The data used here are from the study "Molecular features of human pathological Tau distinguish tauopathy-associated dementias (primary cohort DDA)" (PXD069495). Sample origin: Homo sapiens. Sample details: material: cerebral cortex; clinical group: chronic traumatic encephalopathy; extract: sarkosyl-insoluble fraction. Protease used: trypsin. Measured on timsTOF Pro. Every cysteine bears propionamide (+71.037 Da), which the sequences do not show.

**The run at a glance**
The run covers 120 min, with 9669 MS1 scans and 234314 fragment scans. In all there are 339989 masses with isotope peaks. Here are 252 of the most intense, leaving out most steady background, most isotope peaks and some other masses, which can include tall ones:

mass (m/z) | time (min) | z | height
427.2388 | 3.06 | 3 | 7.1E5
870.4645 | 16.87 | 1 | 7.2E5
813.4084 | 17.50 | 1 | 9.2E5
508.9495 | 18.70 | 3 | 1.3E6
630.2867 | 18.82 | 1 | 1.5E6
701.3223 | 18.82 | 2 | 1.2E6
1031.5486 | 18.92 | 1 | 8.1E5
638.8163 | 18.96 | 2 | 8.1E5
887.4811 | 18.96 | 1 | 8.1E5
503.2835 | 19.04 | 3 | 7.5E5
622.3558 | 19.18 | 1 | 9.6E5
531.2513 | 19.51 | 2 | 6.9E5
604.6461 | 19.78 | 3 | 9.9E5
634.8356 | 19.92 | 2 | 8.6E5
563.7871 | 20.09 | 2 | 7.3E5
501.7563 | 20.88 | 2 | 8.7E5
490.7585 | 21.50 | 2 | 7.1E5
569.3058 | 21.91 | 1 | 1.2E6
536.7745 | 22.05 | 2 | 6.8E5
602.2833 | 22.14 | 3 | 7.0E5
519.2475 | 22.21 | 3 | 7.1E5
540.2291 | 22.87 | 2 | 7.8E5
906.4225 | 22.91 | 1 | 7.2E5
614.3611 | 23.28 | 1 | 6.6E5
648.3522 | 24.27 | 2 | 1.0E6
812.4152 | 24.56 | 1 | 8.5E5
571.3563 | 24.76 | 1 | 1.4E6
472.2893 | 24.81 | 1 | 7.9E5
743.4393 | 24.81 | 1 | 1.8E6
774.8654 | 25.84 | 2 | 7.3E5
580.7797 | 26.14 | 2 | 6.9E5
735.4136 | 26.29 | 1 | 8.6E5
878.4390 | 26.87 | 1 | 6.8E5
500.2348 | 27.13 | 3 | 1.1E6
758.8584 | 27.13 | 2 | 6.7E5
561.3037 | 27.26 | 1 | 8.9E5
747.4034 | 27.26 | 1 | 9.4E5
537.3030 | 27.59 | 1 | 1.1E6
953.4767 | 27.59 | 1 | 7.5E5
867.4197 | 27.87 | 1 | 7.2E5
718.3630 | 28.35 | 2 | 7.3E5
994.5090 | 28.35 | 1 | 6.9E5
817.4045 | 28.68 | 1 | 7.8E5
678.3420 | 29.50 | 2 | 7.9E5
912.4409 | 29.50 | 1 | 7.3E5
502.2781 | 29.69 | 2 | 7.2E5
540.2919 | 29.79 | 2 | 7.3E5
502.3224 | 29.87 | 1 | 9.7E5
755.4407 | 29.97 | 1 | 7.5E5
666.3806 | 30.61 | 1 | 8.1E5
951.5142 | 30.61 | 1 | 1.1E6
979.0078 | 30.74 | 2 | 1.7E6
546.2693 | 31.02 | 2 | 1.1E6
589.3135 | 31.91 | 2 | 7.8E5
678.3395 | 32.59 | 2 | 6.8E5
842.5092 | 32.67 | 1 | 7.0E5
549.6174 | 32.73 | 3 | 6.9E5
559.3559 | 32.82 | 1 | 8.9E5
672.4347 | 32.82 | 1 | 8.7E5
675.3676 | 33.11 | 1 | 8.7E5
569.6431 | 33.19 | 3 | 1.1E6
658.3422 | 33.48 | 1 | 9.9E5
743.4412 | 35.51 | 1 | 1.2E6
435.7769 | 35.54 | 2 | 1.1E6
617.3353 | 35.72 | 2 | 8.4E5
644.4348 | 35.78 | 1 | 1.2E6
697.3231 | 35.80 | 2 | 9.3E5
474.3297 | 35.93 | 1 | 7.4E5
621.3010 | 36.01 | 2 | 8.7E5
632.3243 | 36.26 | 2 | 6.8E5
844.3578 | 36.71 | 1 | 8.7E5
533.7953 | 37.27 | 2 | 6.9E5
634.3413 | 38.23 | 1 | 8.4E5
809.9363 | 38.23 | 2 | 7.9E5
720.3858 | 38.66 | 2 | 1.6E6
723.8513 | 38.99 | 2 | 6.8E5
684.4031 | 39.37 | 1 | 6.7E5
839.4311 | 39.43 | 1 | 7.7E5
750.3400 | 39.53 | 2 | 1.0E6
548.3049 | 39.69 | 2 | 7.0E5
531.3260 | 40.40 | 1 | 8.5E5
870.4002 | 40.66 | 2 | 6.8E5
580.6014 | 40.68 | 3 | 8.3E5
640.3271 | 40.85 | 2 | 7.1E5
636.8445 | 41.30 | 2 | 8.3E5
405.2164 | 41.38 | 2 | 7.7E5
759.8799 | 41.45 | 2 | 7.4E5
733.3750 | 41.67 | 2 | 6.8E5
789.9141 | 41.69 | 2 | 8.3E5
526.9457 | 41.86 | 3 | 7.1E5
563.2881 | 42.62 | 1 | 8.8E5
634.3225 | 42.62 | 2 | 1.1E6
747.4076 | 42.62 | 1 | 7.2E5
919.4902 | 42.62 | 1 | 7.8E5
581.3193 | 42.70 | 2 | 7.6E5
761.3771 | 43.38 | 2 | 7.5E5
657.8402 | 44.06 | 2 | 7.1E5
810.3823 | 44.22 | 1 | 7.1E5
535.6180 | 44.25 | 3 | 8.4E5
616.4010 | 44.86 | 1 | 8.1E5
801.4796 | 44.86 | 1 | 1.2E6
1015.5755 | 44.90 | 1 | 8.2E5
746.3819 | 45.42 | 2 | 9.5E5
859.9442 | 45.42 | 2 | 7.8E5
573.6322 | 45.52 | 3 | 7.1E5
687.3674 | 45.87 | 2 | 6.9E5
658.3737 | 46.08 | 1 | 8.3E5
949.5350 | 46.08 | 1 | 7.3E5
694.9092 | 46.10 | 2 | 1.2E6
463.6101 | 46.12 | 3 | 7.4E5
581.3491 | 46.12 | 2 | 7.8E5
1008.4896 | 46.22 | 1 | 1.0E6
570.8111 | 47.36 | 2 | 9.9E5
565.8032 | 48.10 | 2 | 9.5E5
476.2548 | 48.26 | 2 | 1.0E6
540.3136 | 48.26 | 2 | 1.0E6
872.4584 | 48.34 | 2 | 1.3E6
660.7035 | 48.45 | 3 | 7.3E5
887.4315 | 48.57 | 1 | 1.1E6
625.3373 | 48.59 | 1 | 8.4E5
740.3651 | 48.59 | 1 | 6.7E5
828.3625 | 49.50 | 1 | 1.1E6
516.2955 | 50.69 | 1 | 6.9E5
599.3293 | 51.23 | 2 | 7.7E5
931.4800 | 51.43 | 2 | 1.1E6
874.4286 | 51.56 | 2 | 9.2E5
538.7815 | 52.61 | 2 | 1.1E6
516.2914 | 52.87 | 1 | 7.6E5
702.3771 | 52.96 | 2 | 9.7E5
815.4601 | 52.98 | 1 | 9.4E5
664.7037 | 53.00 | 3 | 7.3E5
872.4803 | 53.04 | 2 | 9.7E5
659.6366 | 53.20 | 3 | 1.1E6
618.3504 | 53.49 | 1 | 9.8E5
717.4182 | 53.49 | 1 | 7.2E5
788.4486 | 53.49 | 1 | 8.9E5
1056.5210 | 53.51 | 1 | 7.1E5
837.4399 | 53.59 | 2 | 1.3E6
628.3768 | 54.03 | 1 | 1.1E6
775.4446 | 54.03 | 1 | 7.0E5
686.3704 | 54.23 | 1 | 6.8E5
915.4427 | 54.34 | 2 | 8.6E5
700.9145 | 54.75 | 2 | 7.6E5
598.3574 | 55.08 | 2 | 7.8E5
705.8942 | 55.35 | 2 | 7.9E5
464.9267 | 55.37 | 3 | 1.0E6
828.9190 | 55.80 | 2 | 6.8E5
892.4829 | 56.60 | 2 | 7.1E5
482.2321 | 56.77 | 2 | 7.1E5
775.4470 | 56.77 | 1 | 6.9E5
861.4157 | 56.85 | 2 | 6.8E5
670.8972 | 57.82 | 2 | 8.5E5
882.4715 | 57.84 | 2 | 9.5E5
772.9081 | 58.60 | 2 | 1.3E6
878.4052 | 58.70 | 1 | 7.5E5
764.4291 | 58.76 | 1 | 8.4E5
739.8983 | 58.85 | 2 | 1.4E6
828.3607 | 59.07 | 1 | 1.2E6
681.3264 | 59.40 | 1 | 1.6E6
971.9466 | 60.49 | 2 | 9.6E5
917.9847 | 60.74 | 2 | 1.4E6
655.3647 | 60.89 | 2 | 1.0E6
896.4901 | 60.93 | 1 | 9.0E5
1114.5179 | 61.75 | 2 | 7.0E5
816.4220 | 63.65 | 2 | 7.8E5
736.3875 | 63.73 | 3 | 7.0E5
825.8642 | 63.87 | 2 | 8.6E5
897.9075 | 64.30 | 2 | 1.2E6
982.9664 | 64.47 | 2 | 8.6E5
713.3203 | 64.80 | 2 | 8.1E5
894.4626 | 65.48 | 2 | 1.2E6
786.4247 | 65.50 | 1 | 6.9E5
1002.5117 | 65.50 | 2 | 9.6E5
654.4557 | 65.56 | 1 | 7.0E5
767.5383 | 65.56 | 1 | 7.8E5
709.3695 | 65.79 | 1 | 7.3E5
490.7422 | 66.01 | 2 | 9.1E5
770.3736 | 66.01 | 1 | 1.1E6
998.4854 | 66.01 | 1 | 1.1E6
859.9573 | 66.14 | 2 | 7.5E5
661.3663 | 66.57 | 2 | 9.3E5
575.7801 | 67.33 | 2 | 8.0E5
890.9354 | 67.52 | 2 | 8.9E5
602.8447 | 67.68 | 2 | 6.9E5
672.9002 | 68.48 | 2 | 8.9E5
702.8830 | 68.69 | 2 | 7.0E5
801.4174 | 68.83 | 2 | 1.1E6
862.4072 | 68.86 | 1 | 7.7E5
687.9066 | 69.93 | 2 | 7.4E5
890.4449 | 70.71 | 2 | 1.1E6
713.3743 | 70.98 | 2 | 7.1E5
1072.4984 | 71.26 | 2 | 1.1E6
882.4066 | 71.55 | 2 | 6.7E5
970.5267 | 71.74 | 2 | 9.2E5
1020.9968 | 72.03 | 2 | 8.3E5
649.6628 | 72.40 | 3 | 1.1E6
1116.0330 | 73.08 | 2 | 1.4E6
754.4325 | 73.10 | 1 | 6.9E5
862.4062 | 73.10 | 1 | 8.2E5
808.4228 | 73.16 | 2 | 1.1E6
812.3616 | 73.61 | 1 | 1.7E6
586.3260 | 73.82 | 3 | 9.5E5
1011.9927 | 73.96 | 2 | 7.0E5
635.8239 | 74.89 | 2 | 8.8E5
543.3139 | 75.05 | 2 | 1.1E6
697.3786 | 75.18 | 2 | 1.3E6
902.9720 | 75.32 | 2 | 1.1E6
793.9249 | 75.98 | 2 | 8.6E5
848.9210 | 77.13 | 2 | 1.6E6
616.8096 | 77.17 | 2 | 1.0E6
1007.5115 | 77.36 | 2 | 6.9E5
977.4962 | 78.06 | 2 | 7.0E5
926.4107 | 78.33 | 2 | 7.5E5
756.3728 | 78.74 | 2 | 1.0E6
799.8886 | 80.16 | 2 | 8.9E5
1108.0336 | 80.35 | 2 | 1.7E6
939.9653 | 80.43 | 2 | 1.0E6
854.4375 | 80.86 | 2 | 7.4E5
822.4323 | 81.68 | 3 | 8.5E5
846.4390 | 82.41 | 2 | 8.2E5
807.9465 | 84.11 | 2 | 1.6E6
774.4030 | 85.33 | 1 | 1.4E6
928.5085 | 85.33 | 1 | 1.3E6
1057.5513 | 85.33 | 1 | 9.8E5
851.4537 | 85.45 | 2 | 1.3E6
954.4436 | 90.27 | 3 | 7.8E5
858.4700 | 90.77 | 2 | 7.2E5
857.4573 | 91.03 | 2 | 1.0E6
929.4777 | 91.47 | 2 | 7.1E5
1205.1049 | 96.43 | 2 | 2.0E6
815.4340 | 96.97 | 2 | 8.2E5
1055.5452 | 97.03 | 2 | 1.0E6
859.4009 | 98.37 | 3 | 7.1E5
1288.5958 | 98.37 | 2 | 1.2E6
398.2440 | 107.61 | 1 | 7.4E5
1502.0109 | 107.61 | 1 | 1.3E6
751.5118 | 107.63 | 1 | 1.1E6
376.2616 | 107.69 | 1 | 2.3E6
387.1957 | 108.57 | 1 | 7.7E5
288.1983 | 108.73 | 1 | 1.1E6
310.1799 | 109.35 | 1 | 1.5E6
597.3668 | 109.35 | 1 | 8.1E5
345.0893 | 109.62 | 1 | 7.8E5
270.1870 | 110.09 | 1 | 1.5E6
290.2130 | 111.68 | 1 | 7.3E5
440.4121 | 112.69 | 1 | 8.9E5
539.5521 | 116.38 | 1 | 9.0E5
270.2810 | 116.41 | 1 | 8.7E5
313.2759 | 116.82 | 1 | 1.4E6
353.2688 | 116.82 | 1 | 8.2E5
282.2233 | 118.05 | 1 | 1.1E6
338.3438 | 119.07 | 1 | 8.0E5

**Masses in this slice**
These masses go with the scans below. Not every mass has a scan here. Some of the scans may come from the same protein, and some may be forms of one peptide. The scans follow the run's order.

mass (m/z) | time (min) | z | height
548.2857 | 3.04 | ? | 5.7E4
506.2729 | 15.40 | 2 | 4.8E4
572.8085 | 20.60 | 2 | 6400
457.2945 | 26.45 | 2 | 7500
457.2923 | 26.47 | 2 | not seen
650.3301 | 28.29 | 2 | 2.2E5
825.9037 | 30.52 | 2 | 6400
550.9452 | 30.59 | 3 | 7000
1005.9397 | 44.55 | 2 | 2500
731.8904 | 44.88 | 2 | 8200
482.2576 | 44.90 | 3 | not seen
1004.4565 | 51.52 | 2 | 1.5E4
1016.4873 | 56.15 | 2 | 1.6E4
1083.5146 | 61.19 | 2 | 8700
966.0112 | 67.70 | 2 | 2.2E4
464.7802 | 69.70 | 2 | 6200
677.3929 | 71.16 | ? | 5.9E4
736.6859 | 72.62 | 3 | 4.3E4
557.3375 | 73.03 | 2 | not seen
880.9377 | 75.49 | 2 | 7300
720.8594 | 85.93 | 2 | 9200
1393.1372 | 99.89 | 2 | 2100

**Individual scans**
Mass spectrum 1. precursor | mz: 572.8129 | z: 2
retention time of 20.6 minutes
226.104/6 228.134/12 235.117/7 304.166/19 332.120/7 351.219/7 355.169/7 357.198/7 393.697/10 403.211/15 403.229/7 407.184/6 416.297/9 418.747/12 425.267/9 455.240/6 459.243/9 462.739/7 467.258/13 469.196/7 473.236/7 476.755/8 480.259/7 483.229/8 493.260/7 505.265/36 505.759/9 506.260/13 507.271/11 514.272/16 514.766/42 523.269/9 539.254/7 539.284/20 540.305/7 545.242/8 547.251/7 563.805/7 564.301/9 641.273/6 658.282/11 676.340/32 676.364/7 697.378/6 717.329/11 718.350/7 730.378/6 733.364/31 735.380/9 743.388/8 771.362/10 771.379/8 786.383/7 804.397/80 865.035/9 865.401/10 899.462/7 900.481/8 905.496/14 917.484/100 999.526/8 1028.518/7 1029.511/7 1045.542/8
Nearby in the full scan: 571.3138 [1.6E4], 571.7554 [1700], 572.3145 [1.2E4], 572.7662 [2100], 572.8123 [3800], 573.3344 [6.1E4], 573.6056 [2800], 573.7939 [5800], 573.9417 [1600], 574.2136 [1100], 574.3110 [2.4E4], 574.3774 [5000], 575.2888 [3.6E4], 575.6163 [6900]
First choice: VQLAGHTGSFK
Estimated confidence: near certain, 99%
Source protein: Inositol-trisphosphate 3-kinase A (ITPKA, P23677)
Peak labels: y5 539.284, y6 676.340, y7 733.364, y8 804.397, y9 917.484, y9²⁺ 459.243, y10 1045.542, y10²⁺ 523.269, b2 228.134, y8-H2O 786.383, y8-H2O²⁺ 393.697, y9-H2O 899.462, y10-NH3 1028.518, y10-H2O²⁺ 514.272, y10-NH3²⁺ 514.766, parent-H2O²⁺ 563.805, parent-NH3²⁺ 564.301

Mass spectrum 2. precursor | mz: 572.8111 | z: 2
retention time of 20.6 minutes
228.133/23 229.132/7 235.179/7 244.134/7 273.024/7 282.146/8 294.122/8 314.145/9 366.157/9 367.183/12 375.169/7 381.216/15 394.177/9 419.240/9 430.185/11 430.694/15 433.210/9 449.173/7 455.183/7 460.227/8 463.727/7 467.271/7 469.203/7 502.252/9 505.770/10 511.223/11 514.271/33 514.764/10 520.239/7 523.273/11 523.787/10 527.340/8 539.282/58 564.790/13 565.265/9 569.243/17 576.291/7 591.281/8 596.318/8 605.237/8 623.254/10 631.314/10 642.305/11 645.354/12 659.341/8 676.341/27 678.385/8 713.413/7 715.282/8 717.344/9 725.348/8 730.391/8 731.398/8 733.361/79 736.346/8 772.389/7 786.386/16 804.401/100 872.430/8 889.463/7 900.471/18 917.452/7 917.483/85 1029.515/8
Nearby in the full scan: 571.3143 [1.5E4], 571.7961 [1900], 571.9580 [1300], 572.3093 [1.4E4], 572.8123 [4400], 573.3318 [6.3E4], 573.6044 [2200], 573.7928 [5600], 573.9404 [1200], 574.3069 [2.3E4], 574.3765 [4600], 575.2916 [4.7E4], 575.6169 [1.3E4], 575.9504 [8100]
Same precursor as scan 1 and at about the same time. Recurring here: scan 1's b2, y5, y6, y7, y8, y9 and y10²⁺.
First choice: VQLAGHTGSFK
Estimated confidence: near certain, 99%
Source protein: Inositol-trisphosphate 3-kinase A (ITPKA, P23677)
Peak labels: y3 381.216, y5 539.282, y6 676.341, y7 733.361, y7²⁺ 367.183, y8 804.401, y9 917.483, y10²⁺ 523.273, b2 228.133, y8-H2O 786.386, y9-NH3 900.471, y10-H2O²⁺ 514.271, y10-NH3²⁺ 514.764

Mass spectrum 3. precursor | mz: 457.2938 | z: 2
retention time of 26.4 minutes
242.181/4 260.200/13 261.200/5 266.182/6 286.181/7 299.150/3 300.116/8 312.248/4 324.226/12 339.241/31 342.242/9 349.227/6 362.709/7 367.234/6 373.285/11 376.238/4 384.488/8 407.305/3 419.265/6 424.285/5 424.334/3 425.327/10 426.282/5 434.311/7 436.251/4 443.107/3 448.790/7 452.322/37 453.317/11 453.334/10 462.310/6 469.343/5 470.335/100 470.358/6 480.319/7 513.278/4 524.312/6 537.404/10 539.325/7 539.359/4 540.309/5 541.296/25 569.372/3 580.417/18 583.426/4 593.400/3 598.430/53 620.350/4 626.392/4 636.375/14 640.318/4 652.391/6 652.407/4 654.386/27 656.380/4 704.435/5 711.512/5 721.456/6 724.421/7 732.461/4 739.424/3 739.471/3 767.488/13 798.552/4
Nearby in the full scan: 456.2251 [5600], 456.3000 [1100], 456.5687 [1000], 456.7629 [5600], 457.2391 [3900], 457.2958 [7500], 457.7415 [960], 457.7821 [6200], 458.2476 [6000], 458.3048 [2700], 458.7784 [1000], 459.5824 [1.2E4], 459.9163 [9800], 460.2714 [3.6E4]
First choice: DSIKPLLK
Estimated confidence: near certain, 99%
Source protein: Triple functional domain protein (TRIO, O75962)
Peak labels: y2 260.200, y3 373.285, y4 470.335, y5 598.430, y6 711.512, y7 798.552, b5 541.296, b6 654.386, y4-H2O 452.322, b6-H2O 636.375, a6 626.392, internal IKP 339.241

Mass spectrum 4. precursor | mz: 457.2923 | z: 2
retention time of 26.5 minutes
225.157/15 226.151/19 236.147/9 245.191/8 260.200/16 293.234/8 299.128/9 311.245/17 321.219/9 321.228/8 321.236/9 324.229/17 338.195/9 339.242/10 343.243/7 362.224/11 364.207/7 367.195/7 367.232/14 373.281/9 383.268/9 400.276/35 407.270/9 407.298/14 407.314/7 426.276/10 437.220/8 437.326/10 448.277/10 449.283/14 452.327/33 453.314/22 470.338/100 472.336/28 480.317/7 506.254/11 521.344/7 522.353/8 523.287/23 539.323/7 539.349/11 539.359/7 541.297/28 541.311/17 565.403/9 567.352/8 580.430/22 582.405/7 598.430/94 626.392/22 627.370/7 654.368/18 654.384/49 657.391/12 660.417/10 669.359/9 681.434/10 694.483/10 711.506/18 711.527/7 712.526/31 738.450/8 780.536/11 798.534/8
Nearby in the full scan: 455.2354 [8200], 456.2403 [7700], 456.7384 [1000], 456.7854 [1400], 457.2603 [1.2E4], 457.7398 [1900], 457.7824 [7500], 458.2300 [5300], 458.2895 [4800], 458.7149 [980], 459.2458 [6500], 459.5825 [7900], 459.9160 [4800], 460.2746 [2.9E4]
The same precursor as scan 3 and at about the same time. Shared peaks include scan 3's b5, b6, y2, y3, y4, y5, y6 and y7.
First choice: DSIKPLLK
Estimated confidence: near certain, 99%
Source protein: Triple functional domain protein (TRIO, O75962)
Peak labels: y2 260.200, y3 373.281, y4 470.338, y5 598.430, y6 711.506, y7 798.534, b5 541.297, b6 654.384, y4-NH3 453.314, y6-NH3 694.483, y7-H2O 780.536, b5-H2O 523.287, a6 626.392, parent-H2O²⁺ 448.277, internal PLL 324.229, internal IKP 339.242

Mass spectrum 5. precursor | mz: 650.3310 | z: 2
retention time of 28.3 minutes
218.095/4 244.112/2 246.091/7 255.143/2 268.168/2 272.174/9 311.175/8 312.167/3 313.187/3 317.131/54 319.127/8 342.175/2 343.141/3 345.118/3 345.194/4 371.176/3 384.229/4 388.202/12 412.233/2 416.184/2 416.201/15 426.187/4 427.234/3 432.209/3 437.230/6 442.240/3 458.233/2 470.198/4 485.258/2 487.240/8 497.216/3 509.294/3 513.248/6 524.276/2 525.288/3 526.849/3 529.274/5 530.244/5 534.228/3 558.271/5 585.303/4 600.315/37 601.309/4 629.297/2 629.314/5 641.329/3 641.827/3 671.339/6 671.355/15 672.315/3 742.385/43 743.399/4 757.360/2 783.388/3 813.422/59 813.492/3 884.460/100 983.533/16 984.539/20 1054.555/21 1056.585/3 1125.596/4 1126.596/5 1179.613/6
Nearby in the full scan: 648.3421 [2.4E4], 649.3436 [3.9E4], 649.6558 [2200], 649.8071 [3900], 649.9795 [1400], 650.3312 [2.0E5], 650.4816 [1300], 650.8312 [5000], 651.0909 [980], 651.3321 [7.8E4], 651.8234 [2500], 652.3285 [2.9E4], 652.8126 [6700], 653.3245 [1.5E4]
First choice: CAAVAAAAAAGEPR
Estimated confidence: near certain, 99%
Source protein: Inositol-trisphosphate 3-kinase A (ITPKA, P23677)
Peak labels: y2 272.174, y4 458.233, y5 529.274, y6 600.315, y7 671.355, y8 742.385, y9 813.422, y10 884.460, y11 983.533, y12 1054.555, y13 1125.596, b2 246.091, b3 317.131, b4 416.201, b5 487.240, b6 558.271, b7 629.314, y2-NH3 255.143, a2 218.095, a4 388.202, parent-H2O²⁺ 641.329, internal AAVA 313.187, parent-H2O²⁺ isotope 641.827, y13 isotope 1126.596

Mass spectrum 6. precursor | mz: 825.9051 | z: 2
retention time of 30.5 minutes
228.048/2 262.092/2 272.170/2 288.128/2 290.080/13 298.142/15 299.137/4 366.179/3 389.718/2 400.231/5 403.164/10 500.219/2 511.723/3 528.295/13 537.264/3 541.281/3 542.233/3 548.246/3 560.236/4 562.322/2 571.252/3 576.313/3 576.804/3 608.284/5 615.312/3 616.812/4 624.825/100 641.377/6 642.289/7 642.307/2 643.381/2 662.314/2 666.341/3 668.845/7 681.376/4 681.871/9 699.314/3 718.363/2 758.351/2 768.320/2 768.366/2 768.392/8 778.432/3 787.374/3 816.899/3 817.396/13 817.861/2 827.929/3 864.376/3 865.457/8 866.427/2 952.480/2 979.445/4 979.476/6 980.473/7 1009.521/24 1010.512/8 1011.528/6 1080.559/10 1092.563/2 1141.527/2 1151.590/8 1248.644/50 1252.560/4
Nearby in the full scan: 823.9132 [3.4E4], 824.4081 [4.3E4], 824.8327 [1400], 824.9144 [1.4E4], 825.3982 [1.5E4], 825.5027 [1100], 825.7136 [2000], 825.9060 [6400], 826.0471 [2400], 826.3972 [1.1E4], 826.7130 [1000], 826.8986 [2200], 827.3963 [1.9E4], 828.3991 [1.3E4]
First choice: DCLPAAGSSHLQQPR
Estimated confidence: near certain, 99%
Source protein: Inositol-trisphosphate 3-kinase A (ITPKA, P23677)
Peak labels: y2 272.170, y3 400.231, y4 528.295, y5 641.377, y6 778.432, y7 865.457, y8 952.480, y9 1009.521, y10 1080.559, y11 1151.590, y12 1248.644, y12²⁺ 624.825, y13²⁺ 681.376, y14²⁺ 768.392, b2 290.080, b3 403.164, b4 500.219, b5 571.252, b6 642.289, b7 699.314, b8-H2O 768.320, parent-H2O²⁺ 816.899, parent-NH3²⁺ 817.396

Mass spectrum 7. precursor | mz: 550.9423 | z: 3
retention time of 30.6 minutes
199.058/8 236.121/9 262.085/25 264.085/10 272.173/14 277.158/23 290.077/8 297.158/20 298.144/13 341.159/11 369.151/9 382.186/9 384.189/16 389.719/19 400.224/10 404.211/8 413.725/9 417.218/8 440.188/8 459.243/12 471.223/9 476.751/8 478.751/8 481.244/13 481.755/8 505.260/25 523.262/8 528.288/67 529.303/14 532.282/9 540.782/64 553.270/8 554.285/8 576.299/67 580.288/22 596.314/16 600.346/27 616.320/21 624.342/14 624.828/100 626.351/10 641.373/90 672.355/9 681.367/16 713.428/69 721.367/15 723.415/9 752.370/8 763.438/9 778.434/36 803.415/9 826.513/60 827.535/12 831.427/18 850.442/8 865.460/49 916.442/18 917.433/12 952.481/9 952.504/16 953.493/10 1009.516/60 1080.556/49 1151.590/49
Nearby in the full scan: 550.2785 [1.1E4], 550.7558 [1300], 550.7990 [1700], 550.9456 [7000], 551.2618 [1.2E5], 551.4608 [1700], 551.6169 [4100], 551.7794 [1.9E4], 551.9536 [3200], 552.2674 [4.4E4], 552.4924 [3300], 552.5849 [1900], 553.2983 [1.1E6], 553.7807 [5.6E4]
Same neutral mass as scan 6, at another charge and at about the same time. The peaks in common include scan 6's y5, y6, y7, y9, y10, y11, y12²⁺ and y13²⁺.
First choice: DCLPAAGSSHLQQPR
Estimated confidence: near certain, 99%
Source protein: Inositol-trisphosphate 3-kinase A (ITPKA, P23677)
Peak labels: y2 272.173, y3 400.224, y4 528.288, y5 641.373, y6 778.434, y6²⁺ 389.719, y7 865.460, y8 952.504, y8²⁺ 476.751, y9 1009.516, y9²⁺ 505.260, y10 1080.556, y10²⁺ 540.782, y11 1151.590, y11²⁺ 576.299, y12²⁺ 624.828, y13²⁺ 681.367, b2 290.077, y5-NH3 624.342, y12-NH3²⁺ 616.320, y13-H2O²⁺ 672.355, a2 262.085, internal PAAG 297.158, internal GSSH 369.151, internal PAAGS 384.189, internal PAAGSS 471.223

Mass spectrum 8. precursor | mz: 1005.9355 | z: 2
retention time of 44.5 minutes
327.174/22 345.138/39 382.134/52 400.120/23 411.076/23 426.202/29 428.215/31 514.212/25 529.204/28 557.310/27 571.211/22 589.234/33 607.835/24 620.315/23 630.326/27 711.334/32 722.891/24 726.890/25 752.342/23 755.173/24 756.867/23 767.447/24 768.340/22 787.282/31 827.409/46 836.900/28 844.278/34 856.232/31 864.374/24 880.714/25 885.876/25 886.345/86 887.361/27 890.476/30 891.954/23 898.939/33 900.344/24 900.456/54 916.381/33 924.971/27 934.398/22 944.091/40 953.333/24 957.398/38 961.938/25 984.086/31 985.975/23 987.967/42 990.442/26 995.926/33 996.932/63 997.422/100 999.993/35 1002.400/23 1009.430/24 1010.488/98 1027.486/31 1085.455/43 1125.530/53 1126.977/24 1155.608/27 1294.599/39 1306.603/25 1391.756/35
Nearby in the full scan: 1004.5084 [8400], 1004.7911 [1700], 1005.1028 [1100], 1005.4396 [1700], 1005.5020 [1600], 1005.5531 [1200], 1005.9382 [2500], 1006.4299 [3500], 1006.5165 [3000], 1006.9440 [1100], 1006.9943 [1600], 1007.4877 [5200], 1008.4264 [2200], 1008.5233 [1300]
First choice: HEDFEEVAQNTYTNADK
Estimated confidence: very likely, 90%
Source protein: Triple functional domain protein (TRIO, O75962)
Peak labels: y6 711.334, y10 1125.530, b3 382.134, b4 529.204, b6 787.282, b7 886.345, b8 957.398, b9 1085.455, y15-NH3²⁺ 864.374, parent-H2O²⁺ 996.932, parent-NH3²⁺ 997.422, internal EVAQ 428.215

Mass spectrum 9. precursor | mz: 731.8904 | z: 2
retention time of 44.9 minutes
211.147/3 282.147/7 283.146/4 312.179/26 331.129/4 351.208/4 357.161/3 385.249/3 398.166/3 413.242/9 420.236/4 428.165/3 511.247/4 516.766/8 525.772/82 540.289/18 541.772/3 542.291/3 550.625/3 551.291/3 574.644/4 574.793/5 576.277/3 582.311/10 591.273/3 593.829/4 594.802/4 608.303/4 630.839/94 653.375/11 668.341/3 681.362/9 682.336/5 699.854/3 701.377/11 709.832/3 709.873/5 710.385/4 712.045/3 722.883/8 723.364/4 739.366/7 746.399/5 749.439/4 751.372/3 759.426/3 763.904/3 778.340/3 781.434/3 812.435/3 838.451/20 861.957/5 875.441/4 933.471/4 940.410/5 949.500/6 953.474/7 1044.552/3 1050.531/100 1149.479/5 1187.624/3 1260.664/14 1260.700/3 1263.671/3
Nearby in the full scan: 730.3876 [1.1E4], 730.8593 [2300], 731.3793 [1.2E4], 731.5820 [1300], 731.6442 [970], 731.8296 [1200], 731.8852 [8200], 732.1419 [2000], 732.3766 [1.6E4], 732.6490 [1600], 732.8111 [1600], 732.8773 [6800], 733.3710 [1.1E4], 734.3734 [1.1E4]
First choice: TTPLPDGQILDHR
Estimated confidence: near certain, 99%
Source protein: Inositol-trisphosphate 3-kinase A (ITPKA, P23677)
Peak labels: y2 312.179, y4 540.289, y5 653.375, y6 781.434, y7 838.451, y8 953.474, y9 1050.531, y9²⁺ 525.772, y10²⁺ 582.311, y11 1260.664, y11²⁺ 630.839, y12²⁺ 681.362, b4 413.242, b7 682.336, y9-H2O²⁺ 516.766, b3-H2O 282.147, parent-H2O²⁺ 722.883, parent-NH3²⁺ 723.364, internal PDGQ 398.166, internal PDGQI 511.247, internal PLPDGQ 608.303

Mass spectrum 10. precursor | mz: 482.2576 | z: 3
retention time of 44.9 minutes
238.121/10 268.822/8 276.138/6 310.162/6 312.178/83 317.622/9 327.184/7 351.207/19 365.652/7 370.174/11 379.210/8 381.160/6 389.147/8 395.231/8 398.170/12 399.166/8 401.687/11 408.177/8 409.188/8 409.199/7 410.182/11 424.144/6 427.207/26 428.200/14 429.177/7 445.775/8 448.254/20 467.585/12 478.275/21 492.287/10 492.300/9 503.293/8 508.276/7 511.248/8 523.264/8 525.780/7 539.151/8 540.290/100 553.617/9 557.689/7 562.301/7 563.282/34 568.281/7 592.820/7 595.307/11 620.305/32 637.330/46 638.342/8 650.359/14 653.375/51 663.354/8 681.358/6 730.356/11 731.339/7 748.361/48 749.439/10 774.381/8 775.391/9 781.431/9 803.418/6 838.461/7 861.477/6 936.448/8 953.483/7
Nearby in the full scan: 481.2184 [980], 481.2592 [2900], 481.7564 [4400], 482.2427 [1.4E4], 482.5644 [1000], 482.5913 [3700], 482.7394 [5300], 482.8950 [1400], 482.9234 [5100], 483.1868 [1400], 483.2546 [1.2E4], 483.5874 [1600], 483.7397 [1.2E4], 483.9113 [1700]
Compared with scan 9, this peptide measures about 18.02 Da lighter. Shared peaks include scan 9's y2, y4, y5, y6, y7, y8, y9²⁺ and y12²⁺. Shifted by that mass: scan 9's b4 to 395.231.
First choice: T[Dehydrated]TPLPDGQILDHR
Estimated confidence: toss-up, 60%
Also possible: TT[Dehydrated]PLPDGQILDHR, long shot, 30%
Source protein: Inositol-trisphosphate 3-kinase A (ITPKA, P23677)
Peak labels, assuming the first: y2 312.178, y3 427.207, y4 540.290, y5 653.375, y5²⁺ 327.184, y6 781.431, y7 838.461, y8 953.483, y9²⁺ 525.780, y12²⁺ 681.358, b4 395.231, b5 492.287, y3-H2O 409.199, y3-NH3 410.182, y4-NH3 523.264, y8-NH3 936.448, b8-H2O 774.381, internal PDGQ 398.170

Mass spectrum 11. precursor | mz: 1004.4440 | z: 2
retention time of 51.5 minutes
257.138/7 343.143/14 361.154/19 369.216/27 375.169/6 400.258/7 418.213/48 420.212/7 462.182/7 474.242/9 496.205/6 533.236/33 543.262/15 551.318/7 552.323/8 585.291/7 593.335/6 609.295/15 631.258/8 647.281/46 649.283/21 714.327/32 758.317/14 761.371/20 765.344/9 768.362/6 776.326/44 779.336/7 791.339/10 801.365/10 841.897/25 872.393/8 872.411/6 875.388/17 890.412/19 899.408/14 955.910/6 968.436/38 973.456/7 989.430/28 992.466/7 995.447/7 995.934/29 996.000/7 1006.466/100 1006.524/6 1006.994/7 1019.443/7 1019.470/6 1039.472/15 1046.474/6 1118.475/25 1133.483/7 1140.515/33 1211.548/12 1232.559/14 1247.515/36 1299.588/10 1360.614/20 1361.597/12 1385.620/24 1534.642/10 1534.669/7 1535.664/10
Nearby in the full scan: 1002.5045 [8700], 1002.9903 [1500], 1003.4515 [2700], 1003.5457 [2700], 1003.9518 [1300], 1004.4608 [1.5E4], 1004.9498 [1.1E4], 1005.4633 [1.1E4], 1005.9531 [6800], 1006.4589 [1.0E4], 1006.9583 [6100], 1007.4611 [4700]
First choice: VSCLCLEENVENDPCK
Estimated confidence: near certain, 99%
Source protein: Triple functional domain protein (TRIO, O75962)
Peak labels: y3 418.213, y4 533.236, y5 647.281, y6 776.326, y7 875.388, y8 989.430, y9 1118.475, y10 1247.515, y11 1360.614, y12 1534.642, b3 361.154, b4 474.242, b6 761.371, b7 890.412, b8 1019.443, b9 1133.483, b10 1232.559, b11 1361.597, y6-H2O 758.317, b3-H2O 343.143, b7-H2O 872.393, parent-H2O²⁺ 995.447, parent-NH3²⁺ 995.934, internal SCL 375.169, internal CLC 462.182

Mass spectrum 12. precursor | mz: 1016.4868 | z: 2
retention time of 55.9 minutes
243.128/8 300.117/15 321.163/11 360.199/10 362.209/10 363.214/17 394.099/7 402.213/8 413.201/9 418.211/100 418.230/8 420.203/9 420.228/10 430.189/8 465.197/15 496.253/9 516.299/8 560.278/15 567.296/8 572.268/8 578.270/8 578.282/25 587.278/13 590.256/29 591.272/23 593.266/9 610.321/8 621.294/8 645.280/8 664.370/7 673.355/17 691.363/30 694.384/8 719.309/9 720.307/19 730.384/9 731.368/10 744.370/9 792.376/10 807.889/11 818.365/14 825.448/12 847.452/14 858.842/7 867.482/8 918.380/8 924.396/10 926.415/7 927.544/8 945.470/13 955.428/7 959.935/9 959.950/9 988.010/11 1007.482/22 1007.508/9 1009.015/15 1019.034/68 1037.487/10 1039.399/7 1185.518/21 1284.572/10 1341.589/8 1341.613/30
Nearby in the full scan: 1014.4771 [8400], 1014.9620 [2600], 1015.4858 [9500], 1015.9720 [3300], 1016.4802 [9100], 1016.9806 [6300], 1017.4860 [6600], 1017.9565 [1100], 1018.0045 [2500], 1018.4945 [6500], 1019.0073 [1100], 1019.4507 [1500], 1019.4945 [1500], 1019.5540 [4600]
First choice: LFTSELGVTEHVEGDPCK
Estimated confidence: near certain, 99%
Source protein: Triple functional domain protein (TRIO, O75962)
Peak labels: y2 321.163, y3 418.211, y5 590.256, y6 719.309, y7 818.365, y8 955.428, y10 1185.518, y10²⁺ 593.266, y11 1284.572, y12 1341.613, y14²⁺ 792.376, y17²⁺ 959.950, b3 362.209, b5 578.282, b6 691.363, b8 847.452, b15²⁺ 807.889, b5-H2O 560.278, b6-H2O 673.355, b7-H2O 730.384, parent-H2O²⁺ 1007.482, internal FTSE 465.197

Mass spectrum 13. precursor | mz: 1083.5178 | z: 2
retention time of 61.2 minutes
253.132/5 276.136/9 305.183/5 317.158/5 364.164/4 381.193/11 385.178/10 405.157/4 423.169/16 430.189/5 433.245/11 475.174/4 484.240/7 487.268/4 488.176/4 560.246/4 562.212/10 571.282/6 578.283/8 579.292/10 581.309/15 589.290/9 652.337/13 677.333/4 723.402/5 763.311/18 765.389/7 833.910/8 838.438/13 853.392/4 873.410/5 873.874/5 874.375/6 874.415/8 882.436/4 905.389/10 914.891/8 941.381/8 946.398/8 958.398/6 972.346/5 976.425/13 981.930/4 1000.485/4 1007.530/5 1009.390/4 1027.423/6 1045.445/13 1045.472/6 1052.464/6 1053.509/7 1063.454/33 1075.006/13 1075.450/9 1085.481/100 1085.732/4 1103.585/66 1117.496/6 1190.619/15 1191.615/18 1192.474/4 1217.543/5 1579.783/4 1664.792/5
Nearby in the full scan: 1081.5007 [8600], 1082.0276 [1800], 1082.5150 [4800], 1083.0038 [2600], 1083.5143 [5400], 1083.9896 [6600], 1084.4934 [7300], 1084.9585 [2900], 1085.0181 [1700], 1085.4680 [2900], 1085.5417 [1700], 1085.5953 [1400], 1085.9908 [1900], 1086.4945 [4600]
First choice: DSLSVSSNDASPPASVASLQPH
Estimated confidence: near certain, 99%
Source protein: Triple functional domain protein (TRIO, O75962)
Peak labels: y2 253.132, y3 381.193, y5 581.309, y6 652.337, y8 838.438, y11 1103.585, y12 1190.619, y17 1664.792, y18²⁺ 882.436, b6 589.290, b9 905.389, b10 976.425, b11 1063.454, y3-NH3 364.164, b4-H2O 385.178, b5-H2O 484.240, b6-H2O 571.282, b10-H2O 958.398, b11-H2O 1045.445, parent-NH3²⁺ 1075.006, y12 isotope 1191.615

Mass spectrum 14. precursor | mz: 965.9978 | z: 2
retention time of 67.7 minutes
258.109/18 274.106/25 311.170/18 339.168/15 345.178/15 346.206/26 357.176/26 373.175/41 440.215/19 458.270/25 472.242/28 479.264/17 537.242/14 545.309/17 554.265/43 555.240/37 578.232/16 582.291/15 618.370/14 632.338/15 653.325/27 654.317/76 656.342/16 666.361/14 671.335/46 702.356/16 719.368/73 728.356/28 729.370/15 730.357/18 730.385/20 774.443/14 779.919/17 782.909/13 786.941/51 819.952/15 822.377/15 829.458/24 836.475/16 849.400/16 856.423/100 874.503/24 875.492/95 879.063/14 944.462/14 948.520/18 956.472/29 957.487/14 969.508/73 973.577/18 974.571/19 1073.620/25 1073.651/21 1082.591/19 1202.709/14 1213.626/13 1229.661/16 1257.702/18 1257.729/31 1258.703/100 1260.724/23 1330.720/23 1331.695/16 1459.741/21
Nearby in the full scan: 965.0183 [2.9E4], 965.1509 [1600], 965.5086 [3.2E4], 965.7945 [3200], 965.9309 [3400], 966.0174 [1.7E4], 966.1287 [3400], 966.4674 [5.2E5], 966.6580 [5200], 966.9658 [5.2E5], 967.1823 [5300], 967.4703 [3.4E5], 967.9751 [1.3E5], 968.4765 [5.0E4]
First choice: TGDVVETFILHSSSPSVR
Estimated confidence: near certain, 99%
Source protein: Triple functional domain protein (TRIO, O75962)
Peak labels: y4 458.270, y5 545.309, y6 632.338, y7 719.368, y8 856.423, y9 969.508, y10 1082.591, y11 1229.661, y12 1330.720, y13 1459.741, y13²⁺ 730.385, y14²⁺ 779.919, y15²⁺ 829.458, b3 274.106, b4 373.175, b5 472.242, b8 849.400, y7-NH3 702.356, b9-H2O 944.462, b14-H2O²⁺ 728.356, a4 345.178, parent-NH3²⁺ 957.487

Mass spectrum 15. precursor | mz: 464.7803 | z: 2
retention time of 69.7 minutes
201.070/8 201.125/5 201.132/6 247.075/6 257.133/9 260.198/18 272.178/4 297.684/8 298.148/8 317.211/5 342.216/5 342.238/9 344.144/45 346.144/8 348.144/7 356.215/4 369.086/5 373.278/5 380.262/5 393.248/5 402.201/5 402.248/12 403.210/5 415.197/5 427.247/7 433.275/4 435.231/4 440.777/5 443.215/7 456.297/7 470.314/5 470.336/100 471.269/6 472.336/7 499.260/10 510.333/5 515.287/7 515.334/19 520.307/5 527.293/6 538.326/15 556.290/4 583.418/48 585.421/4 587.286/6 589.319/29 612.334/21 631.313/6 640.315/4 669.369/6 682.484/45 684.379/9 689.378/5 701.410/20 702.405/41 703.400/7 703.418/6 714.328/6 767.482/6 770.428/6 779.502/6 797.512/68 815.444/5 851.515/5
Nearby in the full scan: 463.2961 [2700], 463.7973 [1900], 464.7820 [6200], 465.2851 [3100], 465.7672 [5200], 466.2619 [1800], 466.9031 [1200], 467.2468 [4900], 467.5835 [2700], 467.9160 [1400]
First choice: MDVLPILK
Estimated confidence: near certain, 99%
Source protein: Triple functional domain protein (TRIO, O75962)
Peak labels: y2 260.198, y3 373.278, y4 470.336, y5 583.418, y6 682.484, y7 797.512, b2 247.075, b3 346.144, b5 556.290, b6 669.369, y7-H2O 779.502

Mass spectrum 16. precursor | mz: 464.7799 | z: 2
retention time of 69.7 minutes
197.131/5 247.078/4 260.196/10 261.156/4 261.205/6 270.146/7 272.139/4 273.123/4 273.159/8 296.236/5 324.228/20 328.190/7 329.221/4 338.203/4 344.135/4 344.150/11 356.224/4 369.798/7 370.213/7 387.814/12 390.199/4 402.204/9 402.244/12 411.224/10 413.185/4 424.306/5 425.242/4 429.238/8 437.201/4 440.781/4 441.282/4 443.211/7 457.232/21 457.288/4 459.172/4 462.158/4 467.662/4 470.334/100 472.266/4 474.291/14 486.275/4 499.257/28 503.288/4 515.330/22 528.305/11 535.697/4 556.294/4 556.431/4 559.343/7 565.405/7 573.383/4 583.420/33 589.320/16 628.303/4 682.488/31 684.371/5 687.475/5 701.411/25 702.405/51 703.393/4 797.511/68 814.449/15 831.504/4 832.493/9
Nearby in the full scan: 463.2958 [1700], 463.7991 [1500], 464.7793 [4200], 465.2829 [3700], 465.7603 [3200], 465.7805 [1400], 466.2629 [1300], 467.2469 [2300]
The same precursor as scan 15 and at about the same time. The peaks in common include scan 15's b2, y2, y4, y5, y6 and y7.
First choice: MDVLPILK
Estimated confidence: near certain, 99%
Source protein: Triple functional domain protein (TRIO, O75962)
Peak labels: y2 260.196, y4 470.334, y5 583.420, y6 682.488, y7 797.511, b2 247.078, internal LPI 324.228, internal DVL 328.190, internal DVLP 425.242

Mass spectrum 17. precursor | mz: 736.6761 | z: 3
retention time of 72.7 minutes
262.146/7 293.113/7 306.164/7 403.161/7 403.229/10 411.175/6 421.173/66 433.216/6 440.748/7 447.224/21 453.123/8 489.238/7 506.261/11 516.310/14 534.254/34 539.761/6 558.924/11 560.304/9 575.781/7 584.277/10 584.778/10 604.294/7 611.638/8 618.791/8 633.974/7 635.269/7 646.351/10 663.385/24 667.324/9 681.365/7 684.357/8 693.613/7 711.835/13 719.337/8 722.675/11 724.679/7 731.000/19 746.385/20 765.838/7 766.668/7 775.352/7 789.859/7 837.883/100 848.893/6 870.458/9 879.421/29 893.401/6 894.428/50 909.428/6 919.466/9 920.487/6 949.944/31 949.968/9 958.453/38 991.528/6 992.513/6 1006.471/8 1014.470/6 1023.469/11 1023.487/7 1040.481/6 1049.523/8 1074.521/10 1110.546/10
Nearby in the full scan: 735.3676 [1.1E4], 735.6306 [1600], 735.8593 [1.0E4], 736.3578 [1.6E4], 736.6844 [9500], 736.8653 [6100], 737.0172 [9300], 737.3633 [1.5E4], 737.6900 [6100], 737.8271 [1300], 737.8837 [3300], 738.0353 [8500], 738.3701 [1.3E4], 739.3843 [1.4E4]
First choice: YEQLPEDVGHCFVTWADK
Estimated confidence: very likely, 90%
Source protein: Triple functional domain protein (TRIO, O75962) (or a close relative)
Peak labels: y8 1040.481, y11²⁺ 667.324, y14²⁺ 837.883, y15²⁺ 894.428, y16²⁺ 958.453, b2 293.113, b3 421.173, b4 534.254, b10²⁺ 584.778, y8-NH3 1023.469, y16-NH3²⁺ 949.944, y17-NH3²⁺ 1014.470, b3-H2O 403.161, a4 506.261, parent-NH3³⁺ 731.000

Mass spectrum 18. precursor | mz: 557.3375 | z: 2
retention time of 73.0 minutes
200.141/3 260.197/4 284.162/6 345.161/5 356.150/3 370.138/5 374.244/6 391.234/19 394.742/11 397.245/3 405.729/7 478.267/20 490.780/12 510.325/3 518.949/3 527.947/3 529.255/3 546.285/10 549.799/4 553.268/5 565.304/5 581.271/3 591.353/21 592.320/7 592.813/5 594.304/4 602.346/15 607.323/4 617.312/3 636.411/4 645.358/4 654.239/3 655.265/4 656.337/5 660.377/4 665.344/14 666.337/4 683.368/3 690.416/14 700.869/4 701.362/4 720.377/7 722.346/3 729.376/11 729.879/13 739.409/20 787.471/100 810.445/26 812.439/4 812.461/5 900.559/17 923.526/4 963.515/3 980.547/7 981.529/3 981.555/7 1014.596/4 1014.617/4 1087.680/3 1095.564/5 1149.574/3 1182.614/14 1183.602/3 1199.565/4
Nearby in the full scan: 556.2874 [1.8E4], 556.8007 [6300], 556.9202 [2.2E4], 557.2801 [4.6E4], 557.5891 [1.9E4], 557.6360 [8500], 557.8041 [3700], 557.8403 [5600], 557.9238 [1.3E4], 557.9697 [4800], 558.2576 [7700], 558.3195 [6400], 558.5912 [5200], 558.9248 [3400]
First choice: VNLPVISPFK
Estimated confidence: near certain, 99%
Source protein: Inositol-trisphosphate 3-kinase A (ITPKA, P23677)
Peak labels: y3 391.234, y4 478.267, y5 591.353, y6 690.416, y7 787.471, y8 900.559, y9 1014.596, b6 636.411, internal PVIS 397.245

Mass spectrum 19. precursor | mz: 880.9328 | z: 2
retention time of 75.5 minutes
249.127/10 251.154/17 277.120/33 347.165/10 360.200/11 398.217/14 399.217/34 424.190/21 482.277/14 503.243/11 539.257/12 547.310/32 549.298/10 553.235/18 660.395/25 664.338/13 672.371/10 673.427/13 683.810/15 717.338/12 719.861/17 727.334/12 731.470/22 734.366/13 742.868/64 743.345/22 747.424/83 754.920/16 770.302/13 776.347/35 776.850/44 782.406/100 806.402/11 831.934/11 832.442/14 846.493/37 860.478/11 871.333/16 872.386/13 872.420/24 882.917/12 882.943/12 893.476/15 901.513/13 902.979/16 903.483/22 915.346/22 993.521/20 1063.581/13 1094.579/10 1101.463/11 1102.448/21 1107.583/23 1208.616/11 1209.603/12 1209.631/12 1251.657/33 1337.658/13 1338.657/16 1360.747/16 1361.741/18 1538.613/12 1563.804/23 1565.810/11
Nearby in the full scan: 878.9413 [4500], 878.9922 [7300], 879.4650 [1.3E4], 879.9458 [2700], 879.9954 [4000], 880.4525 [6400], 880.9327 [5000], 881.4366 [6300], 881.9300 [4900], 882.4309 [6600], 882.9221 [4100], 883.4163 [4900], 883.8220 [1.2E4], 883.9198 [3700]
First choice: FEFETNM[Oxidation]VSLEGLTK
Estimated confidence: near certain, 99%
Source protein: Triple functional domain protein (TRIO, O75962)
Peak labels: y5 547.310, y6 660.395, y7 747.424, y8 846.493, y9 993.521, y10 1107.583, y11 1208.616, y12 1337.658, y13²⁺ 742.868, b2 277.120, b3 424.190, b4 553.235, b7 915.346, b9 1101.463, y13-NH3²⁺ 734.366, a2 249.127, parent-NH3²⁺ 872.420, y12 isotope 1338.657

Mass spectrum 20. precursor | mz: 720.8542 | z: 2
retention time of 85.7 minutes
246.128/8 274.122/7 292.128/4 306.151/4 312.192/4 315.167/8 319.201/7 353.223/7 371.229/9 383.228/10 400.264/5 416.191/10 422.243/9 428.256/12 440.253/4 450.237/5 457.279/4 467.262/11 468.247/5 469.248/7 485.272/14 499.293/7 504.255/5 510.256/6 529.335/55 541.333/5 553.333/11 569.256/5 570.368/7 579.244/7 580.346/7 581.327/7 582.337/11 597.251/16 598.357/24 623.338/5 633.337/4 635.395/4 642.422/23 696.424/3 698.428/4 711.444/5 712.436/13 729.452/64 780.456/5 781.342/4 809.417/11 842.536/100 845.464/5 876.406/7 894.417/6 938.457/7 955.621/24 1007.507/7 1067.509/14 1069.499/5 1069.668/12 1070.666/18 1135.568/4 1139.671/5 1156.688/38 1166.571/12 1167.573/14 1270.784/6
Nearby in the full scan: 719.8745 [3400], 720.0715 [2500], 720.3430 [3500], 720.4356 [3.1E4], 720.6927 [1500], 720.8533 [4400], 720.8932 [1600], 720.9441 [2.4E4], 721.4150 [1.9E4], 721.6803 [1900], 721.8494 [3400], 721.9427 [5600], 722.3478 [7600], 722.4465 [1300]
First choice: CVVEEWLSEFK picked at isotope +1
Estimated confidence: very likely, 90%
Source protein: Hyccin 2 (HYCC2, Q8IXS8)
Peak labels: y4 510.256, y5 623.338, y6 809.417, y7 938.457, y8 1067.509, y9 1166.571, b2 274.122, a2 246.128, y9 isotope 1167.573

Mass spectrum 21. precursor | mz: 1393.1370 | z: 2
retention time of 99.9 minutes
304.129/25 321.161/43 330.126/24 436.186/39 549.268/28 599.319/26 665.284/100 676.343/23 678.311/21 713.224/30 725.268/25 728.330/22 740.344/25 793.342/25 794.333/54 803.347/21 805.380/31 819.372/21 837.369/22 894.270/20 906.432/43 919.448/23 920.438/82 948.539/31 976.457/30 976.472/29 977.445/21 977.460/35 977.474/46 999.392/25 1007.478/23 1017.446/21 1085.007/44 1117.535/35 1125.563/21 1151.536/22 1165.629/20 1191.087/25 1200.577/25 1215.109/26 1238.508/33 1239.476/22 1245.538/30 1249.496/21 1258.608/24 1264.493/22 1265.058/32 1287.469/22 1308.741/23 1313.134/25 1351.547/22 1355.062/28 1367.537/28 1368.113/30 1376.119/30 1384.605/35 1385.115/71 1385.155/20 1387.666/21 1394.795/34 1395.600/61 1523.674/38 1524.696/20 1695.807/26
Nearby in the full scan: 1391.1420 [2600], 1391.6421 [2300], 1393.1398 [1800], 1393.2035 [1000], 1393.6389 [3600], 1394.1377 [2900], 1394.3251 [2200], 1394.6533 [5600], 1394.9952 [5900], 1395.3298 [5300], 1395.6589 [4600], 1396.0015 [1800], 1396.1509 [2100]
First choice: DGESYLQLQDLLDGFDGPCVLDCK
Estimated confidence: very likely, 90%
Source protein: Inositol-trisphosphate 3-kinase A (ITPKA, P23677)
Peak labels: y2 321.161, y3 436.186, y4 549.268, y7 919.448, y8 976.457, y13 1523.674, y19²⁺ 1117.535, b6 665.284, b7 793.342, b8 906.432, y2-NH3 304.129, b9-NH3 1017.446, parent-NH3²⁺ 1384.605, y8 isotope 977.460, parent-NH3²⁺ isotope 1385.115

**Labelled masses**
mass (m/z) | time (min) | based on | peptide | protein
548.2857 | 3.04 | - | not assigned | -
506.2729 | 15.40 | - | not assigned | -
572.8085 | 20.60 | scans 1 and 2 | VQLAGHTGSFK | ITPKA
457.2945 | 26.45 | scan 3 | DSIKPLLK | TRIO
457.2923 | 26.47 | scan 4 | DSIKPLLK | TRIO
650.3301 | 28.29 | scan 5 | CAAVAAAAAAGEPR | ITPKA
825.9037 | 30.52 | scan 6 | DCLPAAGSSHLQQPR | ITPKA
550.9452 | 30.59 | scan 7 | DCLPAAGSSHLQQPR | ITPKA
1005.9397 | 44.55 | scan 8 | HEDFEEVAQNTYTNADK | TRIO
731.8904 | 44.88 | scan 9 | TTPLPDGQILDHR | ITPKA
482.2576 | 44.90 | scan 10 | T[Dehydrated]TPLPDGQILDHR (site uncertain) | ITPKA
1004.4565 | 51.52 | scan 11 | VSCLCLEENVENDPCK | TRIO
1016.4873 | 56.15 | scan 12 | LFTSELGVTEHVEGDPCK | TRIO
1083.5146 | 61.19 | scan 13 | DSLSVSSNDASPPASVASLQPH | TRIO
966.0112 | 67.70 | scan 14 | TGDVVETFILHSSSPSVR | TRIO
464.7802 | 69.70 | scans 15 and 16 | MDVLPILK | TRIO
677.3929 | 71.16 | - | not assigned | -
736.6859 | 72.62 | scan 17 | YEQLPEDVGHCFVTWADK | TRIO (or a close relative)
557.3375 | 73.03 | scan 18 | VNLPVISPFK | ITPKA
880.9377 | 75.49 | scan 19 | FEFETNM[Oxidation]VSLEGLTK | TRIO
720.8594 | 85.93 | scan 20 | CVVEEWLSEFK picked at isotope +1 | HYCC2
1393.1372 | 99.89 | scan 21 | DGESYLQLQDLLDGFDGPCVLDCK | ITPKA

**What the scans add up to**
- Scans 1, 2, 5, 6, 7, 9, 10, 18 and 21: 6 peptides of Inositol-trisphosphate 3-kinase A (ITPKA, P23677). These scans cover residues 42-55, 104-118, 174-183, 189-199, 241-264 and 420-432 of its 461 residues.
- Scans 3, 4, 8, 11, 12, 13, 14, 15, 16, 17 and 19: 9 peptides of Triple functional domain protein (TRIO, O75962). These scans cover residues 63-70, 136-143, 177-191, 610-626, 1362-1379, 1537-1554, 1735-1756, 2220-2235 and 2242-2259 of its 3097 residues. 1 of the peptides could also come from a close relative.